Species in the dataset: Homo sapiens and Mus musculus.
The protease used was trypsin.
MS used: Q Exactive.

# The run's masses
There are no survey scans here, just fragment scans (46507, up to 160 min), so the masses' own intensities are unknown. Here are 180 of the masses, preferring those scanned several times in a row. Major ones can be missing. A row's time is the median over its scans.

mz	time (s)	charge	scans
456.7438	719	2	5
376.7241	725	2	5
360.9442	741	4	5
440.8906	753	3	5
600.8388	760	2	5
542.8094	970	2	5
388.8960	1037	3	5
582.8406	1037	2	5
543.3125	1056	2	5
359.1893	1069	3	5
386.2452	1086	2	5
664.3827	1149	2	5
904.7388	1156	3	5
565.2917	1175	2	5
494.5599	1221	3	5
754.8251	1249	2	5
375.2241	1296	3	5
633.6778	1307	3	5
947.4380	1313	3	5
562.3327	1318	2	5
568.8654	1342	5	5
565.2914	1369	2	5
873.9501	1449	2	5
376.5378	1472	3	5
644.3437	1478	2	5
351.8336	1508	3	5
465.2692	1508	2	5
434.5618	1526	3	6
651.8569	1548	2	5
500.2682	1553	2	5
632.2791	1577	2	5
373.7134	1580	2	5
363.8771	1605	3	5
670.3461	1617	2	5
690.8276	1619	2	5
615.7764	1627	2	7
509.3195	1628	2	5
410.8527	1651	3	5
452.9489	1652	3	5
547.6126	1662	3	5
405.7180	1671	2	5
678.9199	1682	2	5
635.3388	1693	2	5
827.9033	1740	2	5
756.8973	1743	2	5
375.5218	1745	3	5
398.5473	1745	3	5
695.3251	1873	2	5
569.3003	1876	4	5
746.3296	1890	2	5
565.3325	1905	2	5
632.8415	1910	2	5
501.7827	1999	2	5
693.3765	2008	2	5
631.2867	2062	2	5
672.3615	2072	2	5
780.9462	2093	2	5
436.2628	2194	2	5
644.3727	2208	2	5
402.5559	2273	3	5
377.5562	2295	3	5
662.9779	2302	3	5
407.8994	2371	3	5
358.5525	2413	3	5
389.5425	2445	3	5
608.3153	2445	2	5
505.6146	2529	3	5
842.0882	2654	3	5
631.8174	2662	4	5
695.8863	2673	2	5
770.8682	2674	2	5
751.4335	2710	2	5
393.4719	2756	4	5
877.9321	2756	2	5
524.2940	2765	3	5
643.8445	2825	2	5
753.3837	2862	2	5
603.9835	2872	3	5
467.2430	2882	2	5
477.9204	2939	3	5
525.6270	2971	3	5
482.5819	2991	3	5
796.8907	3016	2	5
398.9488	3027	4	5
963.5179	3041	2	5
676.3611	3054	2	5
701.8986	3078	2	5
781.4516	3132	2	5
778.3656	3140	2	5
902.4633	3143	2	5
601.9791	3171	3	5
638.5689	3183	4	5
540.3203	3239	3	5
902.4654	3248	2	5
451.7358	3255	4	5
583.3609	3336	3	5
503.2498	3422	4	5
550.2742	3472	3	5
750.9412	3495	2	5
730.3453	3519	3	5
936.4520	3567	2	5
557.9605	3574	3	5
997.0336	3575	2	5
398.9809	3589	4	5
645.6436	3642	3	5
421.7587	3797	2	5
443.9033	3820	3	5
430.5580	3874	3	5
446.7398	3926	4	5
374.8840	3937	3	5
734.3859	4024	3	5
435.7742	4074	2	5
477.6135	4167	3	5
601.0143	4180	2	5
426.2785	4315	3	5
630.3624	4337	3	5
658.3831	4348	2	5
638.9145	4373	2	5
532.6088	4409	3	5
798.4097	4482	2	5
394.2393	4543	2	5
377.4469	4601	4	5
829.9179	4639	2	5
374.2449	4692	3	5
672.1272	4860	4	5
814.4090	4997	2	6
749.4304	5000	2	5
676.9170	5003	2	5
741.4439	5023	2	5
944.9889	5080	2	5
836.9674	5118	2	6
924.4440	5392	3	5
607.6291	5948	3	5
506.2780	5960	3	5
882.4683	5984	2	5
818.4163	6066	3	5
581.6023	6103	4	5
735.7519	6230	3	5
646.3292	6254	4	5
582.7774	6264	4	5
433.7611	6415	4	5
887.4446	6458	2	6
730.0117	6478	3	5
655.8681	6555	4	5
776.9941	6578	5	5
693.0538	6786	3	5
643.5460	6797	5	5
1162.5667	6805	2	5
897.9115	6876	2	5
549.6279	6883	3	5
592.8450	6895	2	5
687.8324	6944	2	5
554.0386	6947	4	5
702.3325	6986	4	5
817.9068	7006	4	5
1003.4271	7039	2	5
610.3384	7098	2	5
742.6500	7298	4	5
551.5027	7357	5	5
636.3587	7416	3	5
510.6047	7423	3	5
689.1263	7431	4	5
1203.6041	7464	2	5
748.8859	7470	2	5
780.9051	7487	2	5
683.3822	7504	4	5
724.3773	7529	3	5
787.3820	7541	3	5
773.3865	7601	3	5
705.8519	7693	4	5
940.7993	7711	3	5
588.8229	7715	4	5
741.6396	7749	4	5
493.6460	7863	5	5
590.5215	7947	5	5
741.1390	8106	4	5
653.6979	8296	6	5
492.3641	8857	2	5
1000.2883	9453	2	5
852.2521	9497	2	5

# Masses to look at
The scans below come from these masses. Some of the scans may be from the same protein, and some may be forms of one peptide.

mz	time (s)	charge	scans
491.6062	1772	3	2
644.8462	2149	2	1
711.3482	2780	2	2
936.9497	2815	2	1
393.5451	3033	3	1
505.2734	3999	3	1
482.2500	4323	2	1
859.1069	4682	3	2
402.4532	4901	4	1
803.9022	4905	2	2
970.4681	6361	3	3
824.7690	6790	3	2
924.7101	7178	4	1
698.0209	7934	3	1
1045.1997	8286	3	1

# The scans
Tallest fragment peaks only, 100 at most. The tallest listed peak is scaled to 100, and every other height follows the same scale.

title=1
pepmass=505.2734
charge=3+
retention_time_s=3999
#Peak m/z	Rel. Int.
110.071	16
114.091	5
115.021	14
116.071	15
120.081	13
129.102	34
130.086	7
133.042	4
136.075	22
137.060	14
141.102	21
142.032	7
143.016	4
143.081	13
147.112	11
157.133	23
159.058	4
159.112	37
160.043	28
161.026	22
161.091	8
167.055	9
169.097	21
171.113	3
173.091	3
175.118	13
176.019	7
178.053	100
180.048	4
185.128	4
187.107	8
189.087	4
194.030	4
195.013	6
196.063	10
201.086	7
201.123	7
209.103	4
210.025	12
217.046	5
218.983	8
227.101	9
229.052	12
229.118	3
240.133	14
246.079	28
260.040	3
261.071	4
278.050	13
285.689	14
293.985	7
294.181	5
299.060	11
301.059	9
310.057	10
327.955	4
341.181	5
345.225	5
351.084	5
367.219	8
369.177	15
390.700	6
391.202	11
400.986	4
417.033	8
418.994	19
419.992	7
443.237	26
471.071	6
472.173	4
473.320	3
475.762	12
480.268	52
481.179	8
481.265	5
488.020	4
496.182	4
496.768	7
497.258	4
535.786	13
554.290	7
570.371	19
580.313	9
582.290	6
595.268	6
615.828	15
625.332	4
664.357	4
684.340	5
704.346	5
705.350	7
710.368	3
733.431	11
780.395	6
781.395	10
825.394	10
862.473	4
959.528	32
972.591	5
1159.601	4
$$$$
Peak assignments:
| m/z | ion |
|---|---|
| 175.118 | y(1) +R |
| 345.225 | y(3) +GI |
| 473.320 | y(4) +K |
| 570.371 | y(5) +P |
| 285.689 | y(5)++ |
| 733.431 | y(6) +Y |
| 367.219 | y(6)++ |
| 862.473 | y(7) +E |
| 959.528 | y(8) +P |
| 480.268 | y(8)++ |
| 1159.601 | y(10) +AE |
| 580.313 | y(10)++ |
| 615.828 | y(11)++ +A |
| 664.357 | y(12)++ +P |
| 443.237 | y(12)+++ |
| 187.107 | b(2) +SV |
| 535.786 | y(9)-H2O++ |
| 169.097 | b(2)-H2O |
| 159.112 | a(2) |
| 240.133 | internal-PAA |
| 369.177 | internal-PAAE |
| 595.268 | internal-PAAEPE |
| 136.075 | Imm-Y |
Peptide call: SVPAAEPEYPKGIR
Estimated probability: 99%
Protein: Adenylate kinase 2, mitochondrial (AK2, P54819)

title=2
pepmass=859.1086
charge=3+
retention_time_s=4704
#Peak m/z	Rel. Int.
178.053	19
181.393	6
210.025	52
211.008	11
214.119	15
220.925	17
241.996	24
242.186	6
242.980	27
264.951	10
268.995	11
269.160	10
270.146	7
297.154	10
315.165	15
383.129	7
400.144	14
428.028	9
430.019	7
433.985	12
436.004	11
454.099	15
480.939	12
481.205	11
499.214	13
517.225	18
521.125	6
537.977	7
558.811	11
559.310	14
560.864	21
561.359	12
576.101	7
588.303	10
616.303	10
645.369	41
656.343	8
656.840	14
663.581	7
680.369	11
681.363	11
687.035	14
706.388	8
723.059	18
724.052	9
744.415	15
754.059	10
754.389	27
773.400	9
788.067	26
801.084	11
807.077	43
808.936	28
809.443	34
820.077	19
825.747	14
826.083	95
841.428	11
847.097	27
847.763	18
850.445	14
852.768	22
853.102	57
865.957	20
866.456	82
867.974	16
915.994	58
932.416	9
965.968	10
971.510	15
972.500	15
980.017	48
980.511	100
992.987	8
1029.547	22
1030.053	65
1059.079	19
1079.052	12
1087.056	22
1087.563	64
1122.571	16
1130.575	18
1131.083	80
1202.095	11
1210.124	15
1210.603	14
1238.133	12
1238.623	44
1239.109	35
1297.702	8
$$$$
Peak assignments: -
Peptide call: no confident match

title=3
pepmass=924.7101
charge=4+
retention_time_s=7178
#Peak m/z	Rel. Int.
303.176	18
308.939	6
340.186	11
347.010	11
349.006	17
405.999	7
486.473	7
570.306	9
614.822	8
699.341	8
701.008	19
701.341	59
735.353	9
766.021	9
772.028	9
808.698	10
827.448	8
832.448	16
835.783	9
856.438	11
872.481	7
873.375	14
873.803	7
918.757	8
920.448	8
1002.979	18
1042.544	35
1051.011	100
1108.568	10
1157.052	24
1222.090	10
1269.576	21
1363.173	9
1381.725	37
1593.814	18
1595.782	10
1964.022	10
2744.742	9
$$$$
Peak assignments:
| m/z | ion |
|---|---|
| 303.176 | y(3) +GAR |
| 873.375 | y(7) |
| 1269.576 | y(11) |
| 699.341 | y(12)++ +K |
| 1051.011 | y(18)++ |
| 701.008 | y(18)+++ |
| 1157.052 | y(20)++ +PD |
| 1042.544 | b(10) |
| 570.306 | b(11)++ +P |
| 1381.725 | b(13) +IE |
| 1593.814 | b(15) +PD |
| 340.186 | internal-PIE |
| 701.341 | y(18)+++ iso1 |
Peptide call: VSTDLLREGAPIEPDPPVSHWKPEAVYYEDGAR at M+2
Estimated probability: 90%
Protein: Isoform 2 of Serine/threonine-protein phosphatase PGAM5, mitochondrial (Pgam5, Q8BX10-2, Mus musculus)

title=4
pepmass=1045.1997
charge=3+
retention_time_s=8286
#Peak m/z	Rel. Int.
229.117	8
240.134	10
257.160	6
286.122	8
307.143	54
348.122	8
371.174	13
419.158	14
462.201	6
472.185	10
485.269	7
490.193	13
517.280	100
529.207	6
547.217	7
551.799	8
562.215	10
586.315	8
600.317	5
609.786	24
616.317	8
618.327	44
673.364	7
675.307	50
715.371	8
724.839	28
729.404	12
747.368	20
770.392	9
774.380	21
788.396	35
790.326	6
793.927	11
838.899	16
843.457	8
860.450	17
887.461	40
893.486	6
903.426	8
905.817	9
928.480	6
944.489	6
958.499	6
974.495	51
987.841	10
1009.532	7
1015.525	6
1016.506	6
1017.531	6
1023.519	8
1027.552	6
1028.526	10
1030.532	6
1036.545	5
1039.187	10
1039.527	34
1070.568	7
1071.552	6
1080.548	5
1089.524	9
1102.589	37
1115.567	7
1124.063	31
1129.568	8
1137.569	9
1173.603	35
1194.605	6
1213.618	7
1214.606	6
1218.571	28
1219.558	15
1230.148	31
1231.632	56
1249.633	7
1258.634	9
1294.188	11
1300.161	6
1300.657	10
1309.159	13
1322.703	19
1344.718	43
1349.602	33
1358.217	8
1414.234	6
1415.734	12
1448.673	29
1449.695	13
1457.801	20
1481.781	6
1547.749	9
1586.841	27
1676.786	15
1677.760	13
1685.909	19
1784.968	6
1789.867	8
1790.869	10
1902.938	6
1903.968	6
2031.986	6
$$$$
Peak assignments:
| m/z | ion |
|---|---|
| 307.143 | y(2) +C(+57.02)K |
| 517.280 | y(4) +PL |
| 618.327 | y(5) +T |
| 747.368 | y(6) +E |
| 860.450 | y(7) +L |
| 1102.589 | y(9) +KN |
| 551.799 | y(9)++ |
| 1231.632 | y(10) +E |
| 616.317 | y(10)++ |
| 1344.718 | y(11) +I |
| 1457.801 | y(12) +L |
| 729.404 | y(12)++ |
| 1586.841 | y(13) +E |
| 793.927 | y(13)++ |
| 1685.909 | y(14) +V |
| 843.457 | y(14)++ |
| 1784.968 | y(15) +V |
| 1124.063 | y(19)++ |
| 1173.603 | y(20)++ +V |
| 1230.148 | y(21)++ +L |
| 1294.188 | y(22)++ +K |
| 1322.703 | y(23)++ +G |
| 1358.217 | y(24)++ +A |
| 1415.734 | y(25)++ +D |
| 987.841 | y(26)+++ +M |
| 419.158 | b(4) |
| 490.193 | b(5) +A |
| 547.217 | b(6) +G |
| 675.307 | b(7) +K |
| 788.396 | b(8) +L |
| 887.461 | b(9) +V |
| 974.495 | b(10) +S |
| 1089.524 | b(11) +D |
| 1218.571 | b(12) +E |
| 609.786 | b(12)++ |
| 1349.602 | b(13) +M |
| 1448.673 | b(14) +V |
| 724.839 | b(14)++ |
| 1547.749 | b(15) +V |
| 774.380 | b(15)++ |
| 1676.786 | b(16) +E |
| 838.899 | b(16)++ |
| 1789.867 | b(17) +L |
| 1902.938 | b(18) +I |
| 2031.986 | b(19) +E |
| 1016.506 | b(19)++ |
| 1080.548 | b(20)++ +K |
| 1137.569 | b(21)++ +N |
| 1258.634 | b(23)++ +LE |
| 1309.159 | b(24)++ +T |
| 1414.234 | b(26)++ +PL |
| 600.317 | y(5)-H2O |
| 1213.618 | y(10)-H2O |
| 1214.606 | y(10)-NH3 |
| 286.122 | b(3)-H2O |
| 472.185 | b(5)-H2O |
| 529.207 | b(6)-H2O |
| 770.392 | b(8)-H2O |
| 1071.552 | b(20)-H2O++ |
| 1249.633 | b(23)-H2O++ |
| 1300.161 | b(24)-H2O++ |
| 462.201 | a(5) |
| 1039.187 | p-H2O+++ |
| 1039.527 | p-NH3+++ |
| 229.117 | internal-VE |
| 257.160 | internal-AGK |
| 348.122 | internal-TMD |
| 371.174 | internal-PLC(+57.02) |
| 485.269 | internal-IEKN |
| 1300.657 | b(24)-H2O++ iso1 |
| 1790.869 | b(17) iso1 |
Peptide call: ATMDAGKLVSDEMVVELIEKNLETPLC(+57.02)K
Estimated probability: 99%
Protein: Adenylate kinase 2, mitochondrial (AK2, P54819)

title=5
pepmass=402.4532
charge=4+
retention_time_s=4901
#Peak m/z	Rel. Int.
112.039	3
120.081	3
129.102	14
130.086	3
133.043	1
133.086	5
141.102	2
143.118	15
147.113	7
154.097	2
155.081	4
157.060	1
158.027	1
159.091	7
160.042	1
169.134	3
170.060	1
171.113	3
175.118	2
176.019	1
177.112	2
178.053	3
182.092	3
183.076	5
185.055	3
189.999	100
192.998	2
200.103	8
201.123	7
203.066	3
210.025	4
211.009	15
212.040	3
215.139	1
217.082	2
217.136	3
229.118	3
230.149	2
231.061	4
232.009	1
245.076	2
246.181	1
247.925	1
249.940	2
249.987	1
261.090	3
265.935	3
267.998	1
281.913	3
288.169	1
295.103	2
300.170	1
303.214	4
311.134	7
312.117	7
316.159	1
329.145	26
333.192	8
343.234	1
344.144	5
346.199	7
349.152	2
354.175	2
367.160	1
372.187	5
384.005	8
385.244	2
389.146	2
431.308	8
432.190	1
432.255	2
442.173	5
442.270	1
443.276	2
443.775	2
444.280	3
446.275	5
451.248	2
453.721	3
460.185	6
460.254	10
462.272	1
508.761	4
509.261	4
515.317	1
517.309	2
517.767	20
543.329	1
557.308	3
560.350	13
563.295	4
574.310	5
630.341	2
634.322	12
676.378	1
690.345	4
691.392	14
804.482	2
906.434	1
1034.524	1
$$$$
Peak assignments:
| m/z | ion |
|---|---|
| 147.113 | y(1) +K |
| 303.214 | y(2) +R |
| 431.308 | y(3) +K |
| 560.350 | y(4) +E |
| 691.392 | y(5) +M |
| 346.199 | y(5)++ |
| 804.482 | y(6) +L |
| 460.254 | y(7)++ +D |
| 1034.524 | y(8) +D |
| 517.767 | y(8)++ |
| 574.310 | y(9)++ +L |
| 200.103 | b(2) +QA |
| 329.145 | b(3) +E |
| 460.185 | b(4) +M |
| 129.102 | y(1)-H2O |
| 130.086 | y(1)-NH3 |
| 543.329 | y(4)-NH3 |
| 451.248 | y(7)-H2O++ |
| 508.761 | y(8)-H2O++ |
| 182.092 | b(2)-H2O |
| 183.076 | b(2)-NH3 |
| 311.134 | b(3)-H2O |
| 312.117 | b(3)-NH3 |
| 442.173 | b(4)-H2O |
| 432.190 | a(4) |
| 344.144 | internal-LDD |
| 509.261 | y(8)-H2O++ iso1 |
Peptide call: QAEMLDDLMEKRK
Estimated probability: 99%
Protein: Adenylate kinase 2, mitochondrial (AK2, P54819)

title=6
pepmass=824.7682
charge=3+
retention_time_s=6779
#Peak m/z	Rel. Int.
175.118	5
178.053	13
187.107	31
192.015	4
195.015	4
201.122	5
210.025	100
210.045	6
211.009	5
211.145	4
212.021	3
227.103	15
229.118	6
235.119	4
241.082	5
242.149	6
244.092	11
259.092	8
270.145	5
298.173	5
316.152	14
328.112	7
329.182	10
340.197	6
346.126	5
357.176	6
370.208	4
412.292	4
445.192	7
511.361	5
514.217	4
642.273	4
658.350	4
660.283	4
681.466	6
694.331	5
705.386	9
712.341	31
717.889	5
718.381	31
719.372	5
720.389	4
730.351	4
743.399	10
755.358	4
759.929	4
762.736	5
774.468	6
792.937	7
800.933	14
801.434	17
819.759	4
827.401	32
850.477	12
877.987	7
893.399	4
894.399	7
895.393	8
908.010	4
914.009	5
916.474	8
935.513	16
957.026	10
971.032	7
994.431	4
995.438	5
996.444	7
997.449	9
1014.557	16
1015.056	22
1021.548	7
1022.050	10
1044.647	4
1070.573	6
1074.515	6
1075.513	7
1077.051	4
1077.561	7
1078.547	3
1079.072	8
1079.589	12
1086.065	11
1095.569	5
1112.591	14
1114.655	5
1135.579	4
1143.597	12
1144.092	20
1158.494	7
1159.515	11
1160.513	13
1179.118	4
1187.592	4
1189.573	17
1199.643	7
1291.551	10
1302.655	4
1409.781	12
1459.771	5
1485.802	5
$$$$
Peak assignments:
| m/z | ion |
|---|---|
| 730.351 | y(7) |
| 827.401 | y(8) +P |
| 1189.573 | y(11) +PHQ |
| 1302.655 | y(12) +L |
| 800.933 | y(15)++ +GLK |
| 850.477 | y(16)++ +V |
| 935.513 | y(18)++ +GL |
| 971.032 | y(19)++ +A |
| 1014.557 | y(20)++ +S |
| 1079.072 | y(21)++ +E |
| 1143.597 | y(22)++ +E |
| 762.736 | y(22)+++ |
| 187.107 | b(2) +SV |
| 316.152 | b(3) +E |
| 445.192 | b(4) +E |
| 660.283 | b(7) +SAG |
| 1021.548 | b(21)++ |
| 1179.118 | b(23)++ +WE |
| 227.103 | y(2)-H2O |
| 712.341 | y(7)-H2O |
| 1074.515 | y(10)-H2O |
| 1070.573 | y(21)-NH3++ |
| 514.217 | b(5)-H2O |
| 642.273 | b(7)-H2O |
| 755.358 | b(8)-H2O |
| 242.149 | internal-AGL |
| 328.112 | internal-EES-H2O |
| 329.182 | internal-SAGL |
| 340.197 | internal-PGGK |
| 346.126 | internal-EES |
| 412.292 | internal-GLKL |
| 801.434 | y(15)++ iso1 |
| 1015.056 | y(20)++ iso1 |
| 1022.050 | b(21)++ iso1 |
| 1075.513 | y(10)-H2O iso1 |
| 1144.092 | y(22)++ iso1 |
Peptide call: SVEESAGLVGLKLPHQPGGKGWEP
Estimated probability: 99%
Protein: Protein FMC1 homolog (FMC1, Q96HJ9)

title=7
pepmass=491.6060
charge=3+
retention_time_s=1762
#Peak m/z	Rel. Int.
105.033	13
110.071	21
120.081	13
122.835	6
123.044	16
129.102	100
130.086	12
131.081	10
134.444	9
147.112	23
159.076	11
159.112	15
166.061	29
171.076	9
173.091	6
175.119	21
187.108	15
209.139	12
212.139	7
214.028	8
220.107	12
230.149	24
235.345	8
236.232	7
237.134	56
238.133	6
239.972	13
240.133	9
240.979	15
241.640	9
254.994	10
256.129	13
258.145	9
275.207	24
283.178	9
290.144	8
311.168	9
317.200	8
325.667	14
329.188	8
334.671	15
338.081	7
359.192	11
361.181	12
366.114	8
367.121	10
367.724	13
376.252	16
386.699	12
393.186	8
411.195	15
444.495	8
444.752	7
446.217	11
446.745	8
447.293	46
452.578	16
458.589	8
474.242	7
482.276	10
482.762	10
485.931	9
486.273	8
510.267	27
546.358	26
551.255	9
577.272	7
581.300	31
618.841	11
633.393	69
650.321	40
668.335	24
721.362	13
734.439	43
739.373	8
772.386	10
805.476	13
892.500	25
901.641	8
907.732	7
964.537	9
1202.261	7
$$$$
Peak assignments: -
Peptide call: no peptide assigned

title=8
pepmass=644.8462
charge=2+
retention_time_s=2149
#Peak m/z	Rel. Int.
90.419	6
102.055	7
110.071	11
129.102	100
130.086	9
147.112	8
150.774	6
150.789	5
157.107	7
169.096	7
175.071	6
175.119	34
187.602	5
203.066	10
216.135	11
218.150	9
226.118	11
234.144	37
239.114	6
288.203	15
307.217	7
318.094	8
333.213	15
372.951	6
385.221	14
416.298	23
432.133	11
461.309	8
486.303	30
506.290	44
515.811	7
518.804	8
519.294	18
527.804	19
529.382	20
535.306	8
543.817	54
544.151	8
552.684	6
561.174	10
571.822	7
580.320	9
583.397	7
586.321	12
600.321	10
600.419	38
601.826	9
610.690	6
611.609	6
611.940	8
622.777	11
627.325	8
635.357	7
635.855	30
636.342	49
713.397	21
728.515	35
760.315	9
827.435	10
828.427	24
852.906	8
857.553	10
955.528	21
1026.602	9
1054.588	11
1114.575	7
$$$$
Peak assignments:
| m/z | ion |
|---|---|
| 175.119 | y(1) +R |
| 288.203 | y(2) +I |
| 416.298 | y(3) +K |
| 529.382 | y(4) +L |
| 600.419 | y(5) +A |
| 728.515 | y(6) +K |
| 857.553 | y(7) +E |
| 486.303 | y(8)++ +N |
| 543.817 | y(9)++ +D |
| 203.066 | b(2) +SD |
| 318.094 | b(3) +D |
| 432.133 | b(4) +N |
| 561.174 | b(5) +E |
| 760.315 | b(7) +KA |
| 1114.575 | b(10) +LKI |
| 157.107 | y(1)-H2O |
| 583.397 | y(5)-NH3 |
| 535.306 | y(9)-NH3++ |
| 544.151 | b(5)-NH3 |
| 175.071 | a(2) |
| 102.055 | Imm-E |
Peptide call: SDDNEKALKIR
Estimated probability: 99%
Protein: Adenylate kinase 2, mitochondrial (AK2, P54819)
Likely also present: RIDTNLNKVSK [z=2] - y(1) 147.112, y(2) 234.144, y(3) 333.213, b(3) 385.221, y(4) 461.309, b(6) 713.397, b(7) 827.435, b(8) 955.528

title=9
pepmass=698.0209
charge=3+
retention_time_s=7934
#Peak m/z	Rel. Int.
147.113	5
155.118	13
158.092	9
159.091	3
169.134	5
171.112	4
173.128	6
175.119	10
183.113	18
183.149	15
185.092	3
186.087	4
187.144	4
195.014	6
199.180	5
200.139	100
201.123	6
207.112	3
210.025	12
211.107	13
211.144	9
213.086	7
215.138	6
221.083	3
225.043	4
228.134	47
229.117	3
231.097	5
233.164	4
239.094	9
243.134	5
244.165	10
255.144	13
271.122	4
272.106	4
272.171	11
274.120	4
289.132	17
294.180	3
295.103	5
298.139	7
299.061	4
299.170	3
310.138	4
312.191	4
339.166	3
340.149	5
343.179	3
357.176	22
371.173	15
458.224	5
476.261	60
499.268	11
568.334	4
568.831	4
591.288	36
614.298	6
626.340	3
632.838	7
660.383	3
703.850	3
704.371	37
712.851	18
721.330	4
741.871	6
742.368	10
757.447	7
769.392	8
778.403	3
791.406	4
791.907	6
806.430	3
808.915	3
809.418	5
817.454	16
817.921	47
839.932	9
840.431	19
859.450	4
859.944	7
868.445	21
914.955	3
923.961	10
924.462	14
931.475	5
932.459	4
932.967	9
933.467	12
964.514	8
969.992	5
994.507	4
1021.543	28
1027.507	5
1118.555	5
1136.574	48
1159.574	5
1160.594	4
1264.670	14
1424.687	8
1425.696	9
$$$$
Peak assignments:
| m/z | ion |
|---|---|
| 175.119 | y(1) +R |
| 272.171 | y(2) +P |
| 476.261 | y(4) +GF |
| 591.288 | y(5) +D |
| 704.371 | y(6) +L |
| 817.454 | y(7) +L |
| 964.514 | y(8) +F |
| 1021.543 | y(9) +G |
| 1136.574 | y(10) +N(+0.98) |
| 1264.670 | y(11) +K |
| 632.838 | y(11)++ |
| 1424.687 | y(12) +C(+57.02) |
| 712.851 | y(12)++ |
| 769.392 | y(13)++ +L |
| 817.921 | y(14)++ +P |
| 868.445 | y(15)++ +T |
| 932.967 | y(16)++ +E |
| 228.134 | b(2) +NL |
| 357.176 | b(3) +E |
| 458.224 | b(4) +T |
| 158.092 | y(1)-NH3 |
| 255.144 | y(2)-NH3 |
| 1118.555 | y(10)-H2O |
| 703.850 | y(12)-H2O++ |
| 923.961 | y(16)-H2O++ |
| 211.107 | b(2)-NH3 |
| 339.166 | b(3)-H2O |
| 340.149 | b(3)-NH3 |
| 200.139 | a(2) |
| 183.149 | internal-PL-CO |
| 201.123 | internal-LD-CO |
| 211.144 | internal-PL |
| 213.086 | internal-ET-H2O |
| 215.138 | internal-LE-CO |
| 229.117 | internal-LD |
| 231.097 | internal-ET |
| 243.134 | internal-LE |
| 274.120 | internal-LC(+57.02) |
| 289.132 | internal-C(+57.02)K |
| 294.180 | internal-TPL-H2O |
| 312.191 | internal-TPL |
| 371.173 | internal-PLC(+57.02) |
| 499.268 | internal-PLC(+57.02)K |
| 614.298 | internal-PLC(+57.02)KN(+0.98) |
| 924.462 | y(16)-H2O++ iso1 |
| 933.467 | y(16)++ iso1 |
| 1425.696 | y(12) iso1 |
Peptide call: NLETPLC(+57.02)KN(+0.98)GFLLDGFPR
Estimated probability: 99%
Protein: Adenylate kinase 2, mitochondrial (AK2, P54819)

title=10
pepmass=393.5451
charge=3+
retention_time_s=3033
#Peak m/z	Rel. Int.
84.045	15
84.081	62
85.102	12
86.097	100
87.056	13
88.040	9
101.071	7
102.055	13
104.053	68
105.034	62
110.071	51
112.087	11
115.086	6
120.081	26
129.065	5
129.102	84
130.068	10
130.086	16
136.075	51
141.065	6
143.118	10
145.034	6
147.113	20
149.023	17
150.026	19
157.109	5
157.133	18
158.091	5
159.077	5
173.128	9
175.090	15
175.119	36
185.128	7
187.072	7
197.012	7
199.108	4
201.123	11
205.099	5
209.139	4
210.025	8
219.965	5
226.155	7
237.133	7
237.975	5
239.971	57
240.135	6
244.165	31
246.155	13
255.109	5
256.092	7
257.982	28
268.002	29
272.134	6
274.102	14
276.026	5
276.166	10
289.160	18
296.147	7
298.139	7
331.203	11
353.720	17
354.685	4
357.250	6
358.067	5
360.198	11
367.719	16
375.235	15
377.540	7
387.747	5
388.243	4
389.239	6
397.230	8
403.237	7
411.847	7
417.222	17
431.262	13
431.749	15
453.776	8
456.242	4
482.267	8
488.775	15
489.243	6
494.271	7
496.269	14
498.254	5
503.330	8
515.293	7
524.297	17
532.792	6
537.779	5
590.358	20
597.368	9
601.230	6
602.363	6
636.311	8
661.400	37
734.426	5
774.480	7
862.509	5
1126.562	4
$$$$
Peak assignments:
| m/z | ion |
|---|---|
| 175.119 | y(1) +R |
| 276.166 | y(2) +T |
| 375.235 | y(3) +V |
| 503.330 | y(4) +K |
| 590.358 | y(5) +S |
| 661.400 | y(6) +A |
| 331.203 | y(6)++ |
| 774.480 | y(7) +L |
| 387.747 | y(7)++ |
| 431.262 | y(8)++ +S |
| 488.775 | y(9)++ +D |
| 524.297 | y(10)++ +A |
| 157.109 | y(1)-H2O |
| 158.091 | y(1)-NH3 |
| 515.293 | y(10)-H2O++ |
| 175.090 | a(2) |
| 256.092 | internal-ADS-H2O |
| 274.102 | internal-ADS |
| 84.081 | Imm-K-NH3 |
| 86.097 | Imm-L/I |
| 88.040 | Imm-D |
| 104.053 | Imm-M |
| 112.087 | Imm-R-NH3 |
Peptide call: MADSLASKVTR
Estimated probability: 99%
Protein: BET1-like protein (BET1L, Q9NYM9)

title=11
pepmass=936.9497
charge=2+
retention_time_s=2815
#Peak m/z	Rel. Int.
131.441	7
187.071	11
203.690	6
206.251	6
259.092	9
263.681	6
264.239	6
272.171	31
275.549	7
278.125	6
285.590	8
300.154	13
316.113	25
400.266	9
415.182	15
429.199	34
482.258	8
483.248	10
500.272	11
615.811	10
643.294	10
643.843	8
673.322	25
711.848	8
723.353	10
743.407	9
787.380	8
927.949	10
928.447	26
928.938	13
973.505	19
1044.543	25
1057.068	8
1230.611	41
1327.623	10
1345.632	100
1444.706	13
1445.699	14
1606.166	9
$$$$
Peak assignments:
| m/z | ion |
|---|---|
| 272.171 | y(2) +PR |
| 400.266 | y(3) +K |
| 743.407 | y(6) +SQQ |
| 973.505 | y(8) +TE |
| 1044.543 | y(9) +A |
| 1230.611 | y(11) +GE |
| 615.811 | y(11)++ |
| 1345.632 | y(12) +N(+0.98) |
| 673.322 | y(12)++ |
| 1444.706 | y(13) +V |
| 787.380 | y(14)++ +E |
| 300.154 | b(3) +LGE |
| 429.199 | b(4) +E |
| 643.294 | b(6) +VN(+0.98) |
| 1327.623 | y(12)-H2O |
| 927.949 | p-H2O++ |
| 928.447 | p-NH3++ |
| 187.071 | internal-GE |
| 259.092 | internal-EE |
| 316.113 | internal-GEE |
| 415.182 | internal-GEEV |
| 1445.699 | y(13) iso1 |
Peptide call: LGEEVN(+0.98)GEATESQQKPR
Estimated probability: 99%
Protein: Exonuclease 3'-5' domain-containing protein 2 (EXD2, Q9NVH0)

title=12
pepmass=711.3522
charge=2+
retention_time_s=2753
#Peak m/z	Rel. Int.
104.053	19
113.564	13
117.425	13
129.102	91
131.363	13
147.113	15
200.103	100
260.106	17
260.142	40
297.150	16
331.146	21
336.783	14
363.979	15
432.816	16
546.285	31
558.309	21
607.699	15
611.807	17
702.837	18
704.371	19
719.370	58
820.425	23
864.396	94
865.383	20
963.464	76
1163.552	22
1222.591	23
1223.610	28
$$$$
Peak assignments:
| m/z | ion |
|---|---|
| 704.371 | y(6) |
| 864.396 | y(7) +C(+57.02) |
| 963.464 | y(8) +V |
| 546.285 | y(9)++ +K |
| 1222.591 | y(10) +M |
| 611.807 | y(10)++ |
| 200.103 | b(2) +AQ |
| 331.146 | b(3) +M |
| 558.309 | b(5) +KV |
| 702.837 | p-NH3++ |
| 260.106 | internal-QM |
| 260.142 | internal-MK |
| 104.053 | Imm-M |
Peptide call: AQMKVC(+57.02)SLSNQR
Estimated probability: 90%
Protein: Protein ITPRID2 (ITPRID2, P28290)

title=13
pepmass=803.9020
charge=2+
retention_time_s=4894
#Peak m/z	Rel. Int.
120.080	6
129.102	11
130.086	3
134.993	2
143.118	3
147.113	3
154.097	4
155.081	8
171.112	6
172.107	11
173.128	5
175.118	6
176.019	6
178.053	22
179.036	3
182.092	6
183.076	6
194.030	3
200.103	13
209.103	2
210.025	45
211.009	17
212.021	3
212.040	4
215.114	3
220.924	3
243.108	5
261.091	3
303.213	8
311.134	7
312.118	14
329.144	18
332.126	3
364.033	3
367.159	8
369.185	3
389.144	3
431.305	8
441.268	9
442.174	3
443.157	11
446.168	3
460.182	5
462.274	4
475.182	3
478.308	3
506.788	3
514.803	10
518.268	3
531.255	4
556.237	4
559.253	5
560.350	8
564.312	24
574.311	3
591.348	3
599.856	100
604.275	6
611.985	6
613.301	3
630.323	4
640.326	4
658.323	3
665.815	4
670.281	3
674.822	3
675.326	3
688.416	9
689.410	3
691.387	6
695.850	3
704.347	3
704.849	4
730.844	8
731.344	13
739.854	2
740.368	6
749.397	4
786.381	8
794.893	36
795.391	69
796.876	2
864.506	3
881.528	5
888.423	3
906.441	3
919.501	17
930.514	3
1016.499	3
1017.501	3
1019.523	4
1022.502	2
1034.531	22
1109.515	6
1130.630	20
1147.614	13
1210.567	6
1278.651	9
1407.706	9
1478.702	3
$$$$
The same neutral mass as scan 5, at another charge and at about the same time. Recurring here: that scan's b(4), y(1), y(2), y(3), y(4), y(5), y(8) and y(9)++.
Peak assignments:
| m/z | ion |
|---|---|
| 147.113 | y(1) +K |
| 303.213 | y(2) +R |
| 431.305 | y(3) +K |
| 560.350 | y(4) +E |
| 691.387 | y(5) +M |
| 919.501 | y(7) +DL |
| 1034.531 | y(8) +D |
| 1147.614 | y(9) +L |
| 574.311 | y(9)++ |
| 1278.651 | y(10) +M |
| 1407.706 | y(11) +E |
| 704.347 | y(11)++ |
| 200.103 | b(2) +QA |
| 329.144 | b(3) +E |
| 460.182 | b(4) +M |
| 730.844 | b(12)++ |
| 129.102 | y(1)-H2O |
| 130.086 | y(1)-NH3 |
| 1017.501 | y(8)-NH3 |
| 731.344 | y(12)-NH3++ |
| 182.092 | b(2)-H2O |
| 183.076 | b(2)-NH3 |
| 311.134 | b(3)-H2O |
| 312.118 | b(3)-NH3 |
| 442.174 | b(4)-H2O |
| 443.157 | b(4)-NH3 |
| 556.237 | b(5)-NH3 |
| 670.281 | b(6)-H2O |
| 172.107 | a(2) |
| 794.893 | p-H2O++ |
| 795.391 | p-NH3++ |
| 261.091 | internal-EM |
| 332.126 | internal-AEM |
| 475.182 | internal-MLDD |
| 704.849 | y(11)++ iso1 |
Peptide call: QAEMLDDLMEKRK
Estimated probability: 99%
Protein: Adenylate kinase 2, mitochondrial (AK2, P54819)

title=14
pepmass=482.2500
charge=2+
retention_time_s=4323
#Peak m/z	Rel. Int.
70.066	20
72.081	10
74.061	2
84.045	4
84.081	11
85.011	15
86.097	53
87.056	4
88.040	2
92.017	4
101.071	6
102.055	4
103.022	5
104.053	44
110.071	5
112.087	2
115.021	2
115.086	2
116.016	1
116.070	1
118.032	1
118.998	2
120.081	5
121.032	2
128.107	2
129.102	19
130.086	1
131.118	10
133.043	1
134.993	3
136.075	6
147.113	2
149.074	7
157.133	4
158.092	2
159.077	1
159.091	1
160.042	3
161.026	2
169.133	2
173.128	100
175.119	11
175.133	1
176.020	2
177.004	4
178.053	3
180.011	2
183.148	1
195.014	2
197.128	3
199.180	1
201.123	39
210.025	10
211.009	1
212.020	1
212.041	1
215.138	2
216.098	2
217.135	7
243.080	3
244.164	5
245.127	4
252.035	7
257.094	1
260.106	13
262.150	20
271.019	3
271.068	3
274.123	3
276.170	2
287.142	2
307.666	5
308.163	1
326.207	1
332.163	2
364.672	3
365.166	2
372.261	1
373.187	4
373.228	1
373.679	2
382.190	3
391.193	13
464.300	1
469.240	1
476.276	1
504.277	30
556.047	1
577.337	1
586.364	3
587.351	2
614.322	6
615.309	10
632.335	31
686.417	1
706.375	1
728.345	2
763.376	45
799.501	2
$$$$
Peak assignments:
| m/z | ion |
|---|---|
| 175.119 | y(1) +R |
| 262.150 | y(2) +S |
| 391.193 | y(3) +E |
| 504.277 | y(4) +L |
| 632.335 | y(5) +Q |
| 763.376 | y(6) +M |
| 382.190 | y(6)++ |
| 201.123 | b(2) +SL |
| 332.163 | b(3) +M |
| 158.092 | y(1)-NH3 |
| 245.127 | y(2)-NH3 |
| 373.187 | y(3)-H2O |
| 614.322 | y(5)-H2O |
| 615.309 | y(5)-NH3 |
| 307.666 | y(5)-H2O++ |
| 373.679 | y(6)-NH3++ |
| 173.128 | a(2) |
| 260.106 | internal-MQ |
| 84.045 | Imm-E-H2O |
| 86.097 | Imm-L/I |
| 101.071 | Imm-Q |
| 102.055 | Imm-E |
| 104.053 | Imm-M |
| 112.087 | Imm-R-NH3 |
Peptide call: SLMQLESR
Estimated probability: 99%
Protein: Exonuclease 3'-5' domain-containing protein 2 (EXD2, Q9NVH0)
Likely also present: LC(+57.02)PFKLVSQKPK [z=3] - y(1) 147.113, y(2) 244.164, b(2) 274.123, y(3) 372.261, y(5) 587.351, y(6) 686.417, y(7) 799.501

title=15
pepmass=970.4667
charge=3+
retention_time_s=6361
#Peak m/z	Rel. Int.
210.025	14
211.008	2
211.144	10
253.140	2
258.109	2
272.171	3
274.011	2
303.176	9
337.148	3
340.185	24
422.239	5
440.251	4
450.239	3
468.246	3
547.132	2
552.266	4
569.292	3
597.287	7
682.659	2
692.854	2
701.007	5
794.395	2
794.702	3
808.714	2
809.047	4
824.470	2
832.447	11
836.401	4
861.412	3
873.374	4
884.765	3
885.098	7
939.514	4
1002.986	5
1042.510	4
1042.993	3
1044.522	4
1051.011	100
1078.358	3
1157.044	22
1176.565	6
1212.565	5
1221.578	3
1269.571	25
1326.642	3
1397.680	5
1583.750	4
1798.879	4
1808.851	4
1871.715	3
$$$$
Peak assignments:
| m/z | ion |
|---|---|
| 303.176 | y(3) +GAR |
| 873.374 | y(7) |
| 1269.571 | y(11) |
| 1397.680 | y(12) +K |
| 1583.750 | y(13) +W |
| 1051.011 | y(18)++ |
| 1157.044 | y(20)++ +PD |
| 1221.578 | y(21)++ +E |
| 884.765 | y(23)+++ +PI |
| 258.109 | b(3) +EGA |
| 468.246 | b(5) +PI |
| 597.287 | b(6) +E |
| 1326.642 | b(13) |
| 1042.510 | y(18)-NH3++ |
| 1212.565 | y(21)-H2O++ |
| 337.148 | b(4)-H2O |
| 450.239 | b(5)-H2O |
| 440.251 | a(5) |
| 569.292 | a(6) |
| 211.144 | internal-PI |
| 340.185 | internal-PIE |
| 552.266 | internal-PIEPD |
| 885.098 | y(23)+++ iso1 |
Peptide call: EGAPIEPDPPVSHWKPEAVYYEDGAR
Estimated probability: 90%
Protein: Isoform 2 of Serine/threonine-protein phosphatase PGAM5, mitochondrial (Pgam5, Q8BX10-2, Mus musculus)

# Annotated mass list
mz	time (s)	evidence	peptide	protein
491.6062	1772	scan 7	unassigned	-
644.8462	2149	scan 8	SDDNEKALKIR	AK2
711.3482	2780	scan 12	AQMKVC(+57.02)SLSNQR	ITPRID2
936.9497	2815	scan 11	LGEEVN(+0.98)GEATESQQKPR	EXD2
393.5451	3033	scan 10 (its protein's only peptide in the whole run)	MADSLASKVTR	BET1L (rests on one peptide)
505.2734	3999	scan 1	SVPAAEPEYPKGIR	AK2
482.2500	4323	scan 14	SLMQLESR	EXD2
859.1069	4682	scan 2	unassigned	-
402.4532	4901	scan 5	QAEMLDDLMEKRK	AK2
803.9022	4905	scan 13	QAEMLDDLMEKRK	AK2
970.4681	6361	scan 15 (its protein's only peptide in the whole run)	EGAPIEPDPPVSHWKPEAVYYEDGAR	Pgam5 (rests on one peptide)
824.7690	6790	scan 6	SVEESAGLVGLKLPHQPGGKGWEP	FMC1
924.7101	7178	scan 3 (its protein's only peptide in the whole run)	VSTDLLREGAPIEPDPPVSHWKPEAVYYEDGAR at M+2	Pgam5 (rests on one peptide)
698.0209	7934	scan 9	NLETPLC(+57.02)KN(+0.98)GFLLDGFPR	AK2
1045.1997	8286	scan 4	ATMDAGKLVSDEMVVELIEKNLETPLC(+57.02)K	AK2

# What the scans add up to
- Scans 1, 4, 5, 8, 9 and 13: 5 peptides of Adenylate kinase 2, mitochondrial (AK2, P54819). These scans cover residues 4-17, 66-103, 107-119 and 176-186 of its 239 residues.
- Scans 3 and 15: 2 peptides of Isoform 2 of Serine/threonine-protein phosphatase PGAM5, mitochondrial (Pgam5, Q8BX10-2, Mus musculus). These scans cover residues 169-201 of its 287 residues.
- Scans 11 and 14: 2 peptides of Exonuclease 3'-5' domain-containing protein 2 (EXD2, Q9NVH0). These scans cover residues 300-316 and 574-581 of its 621 residues.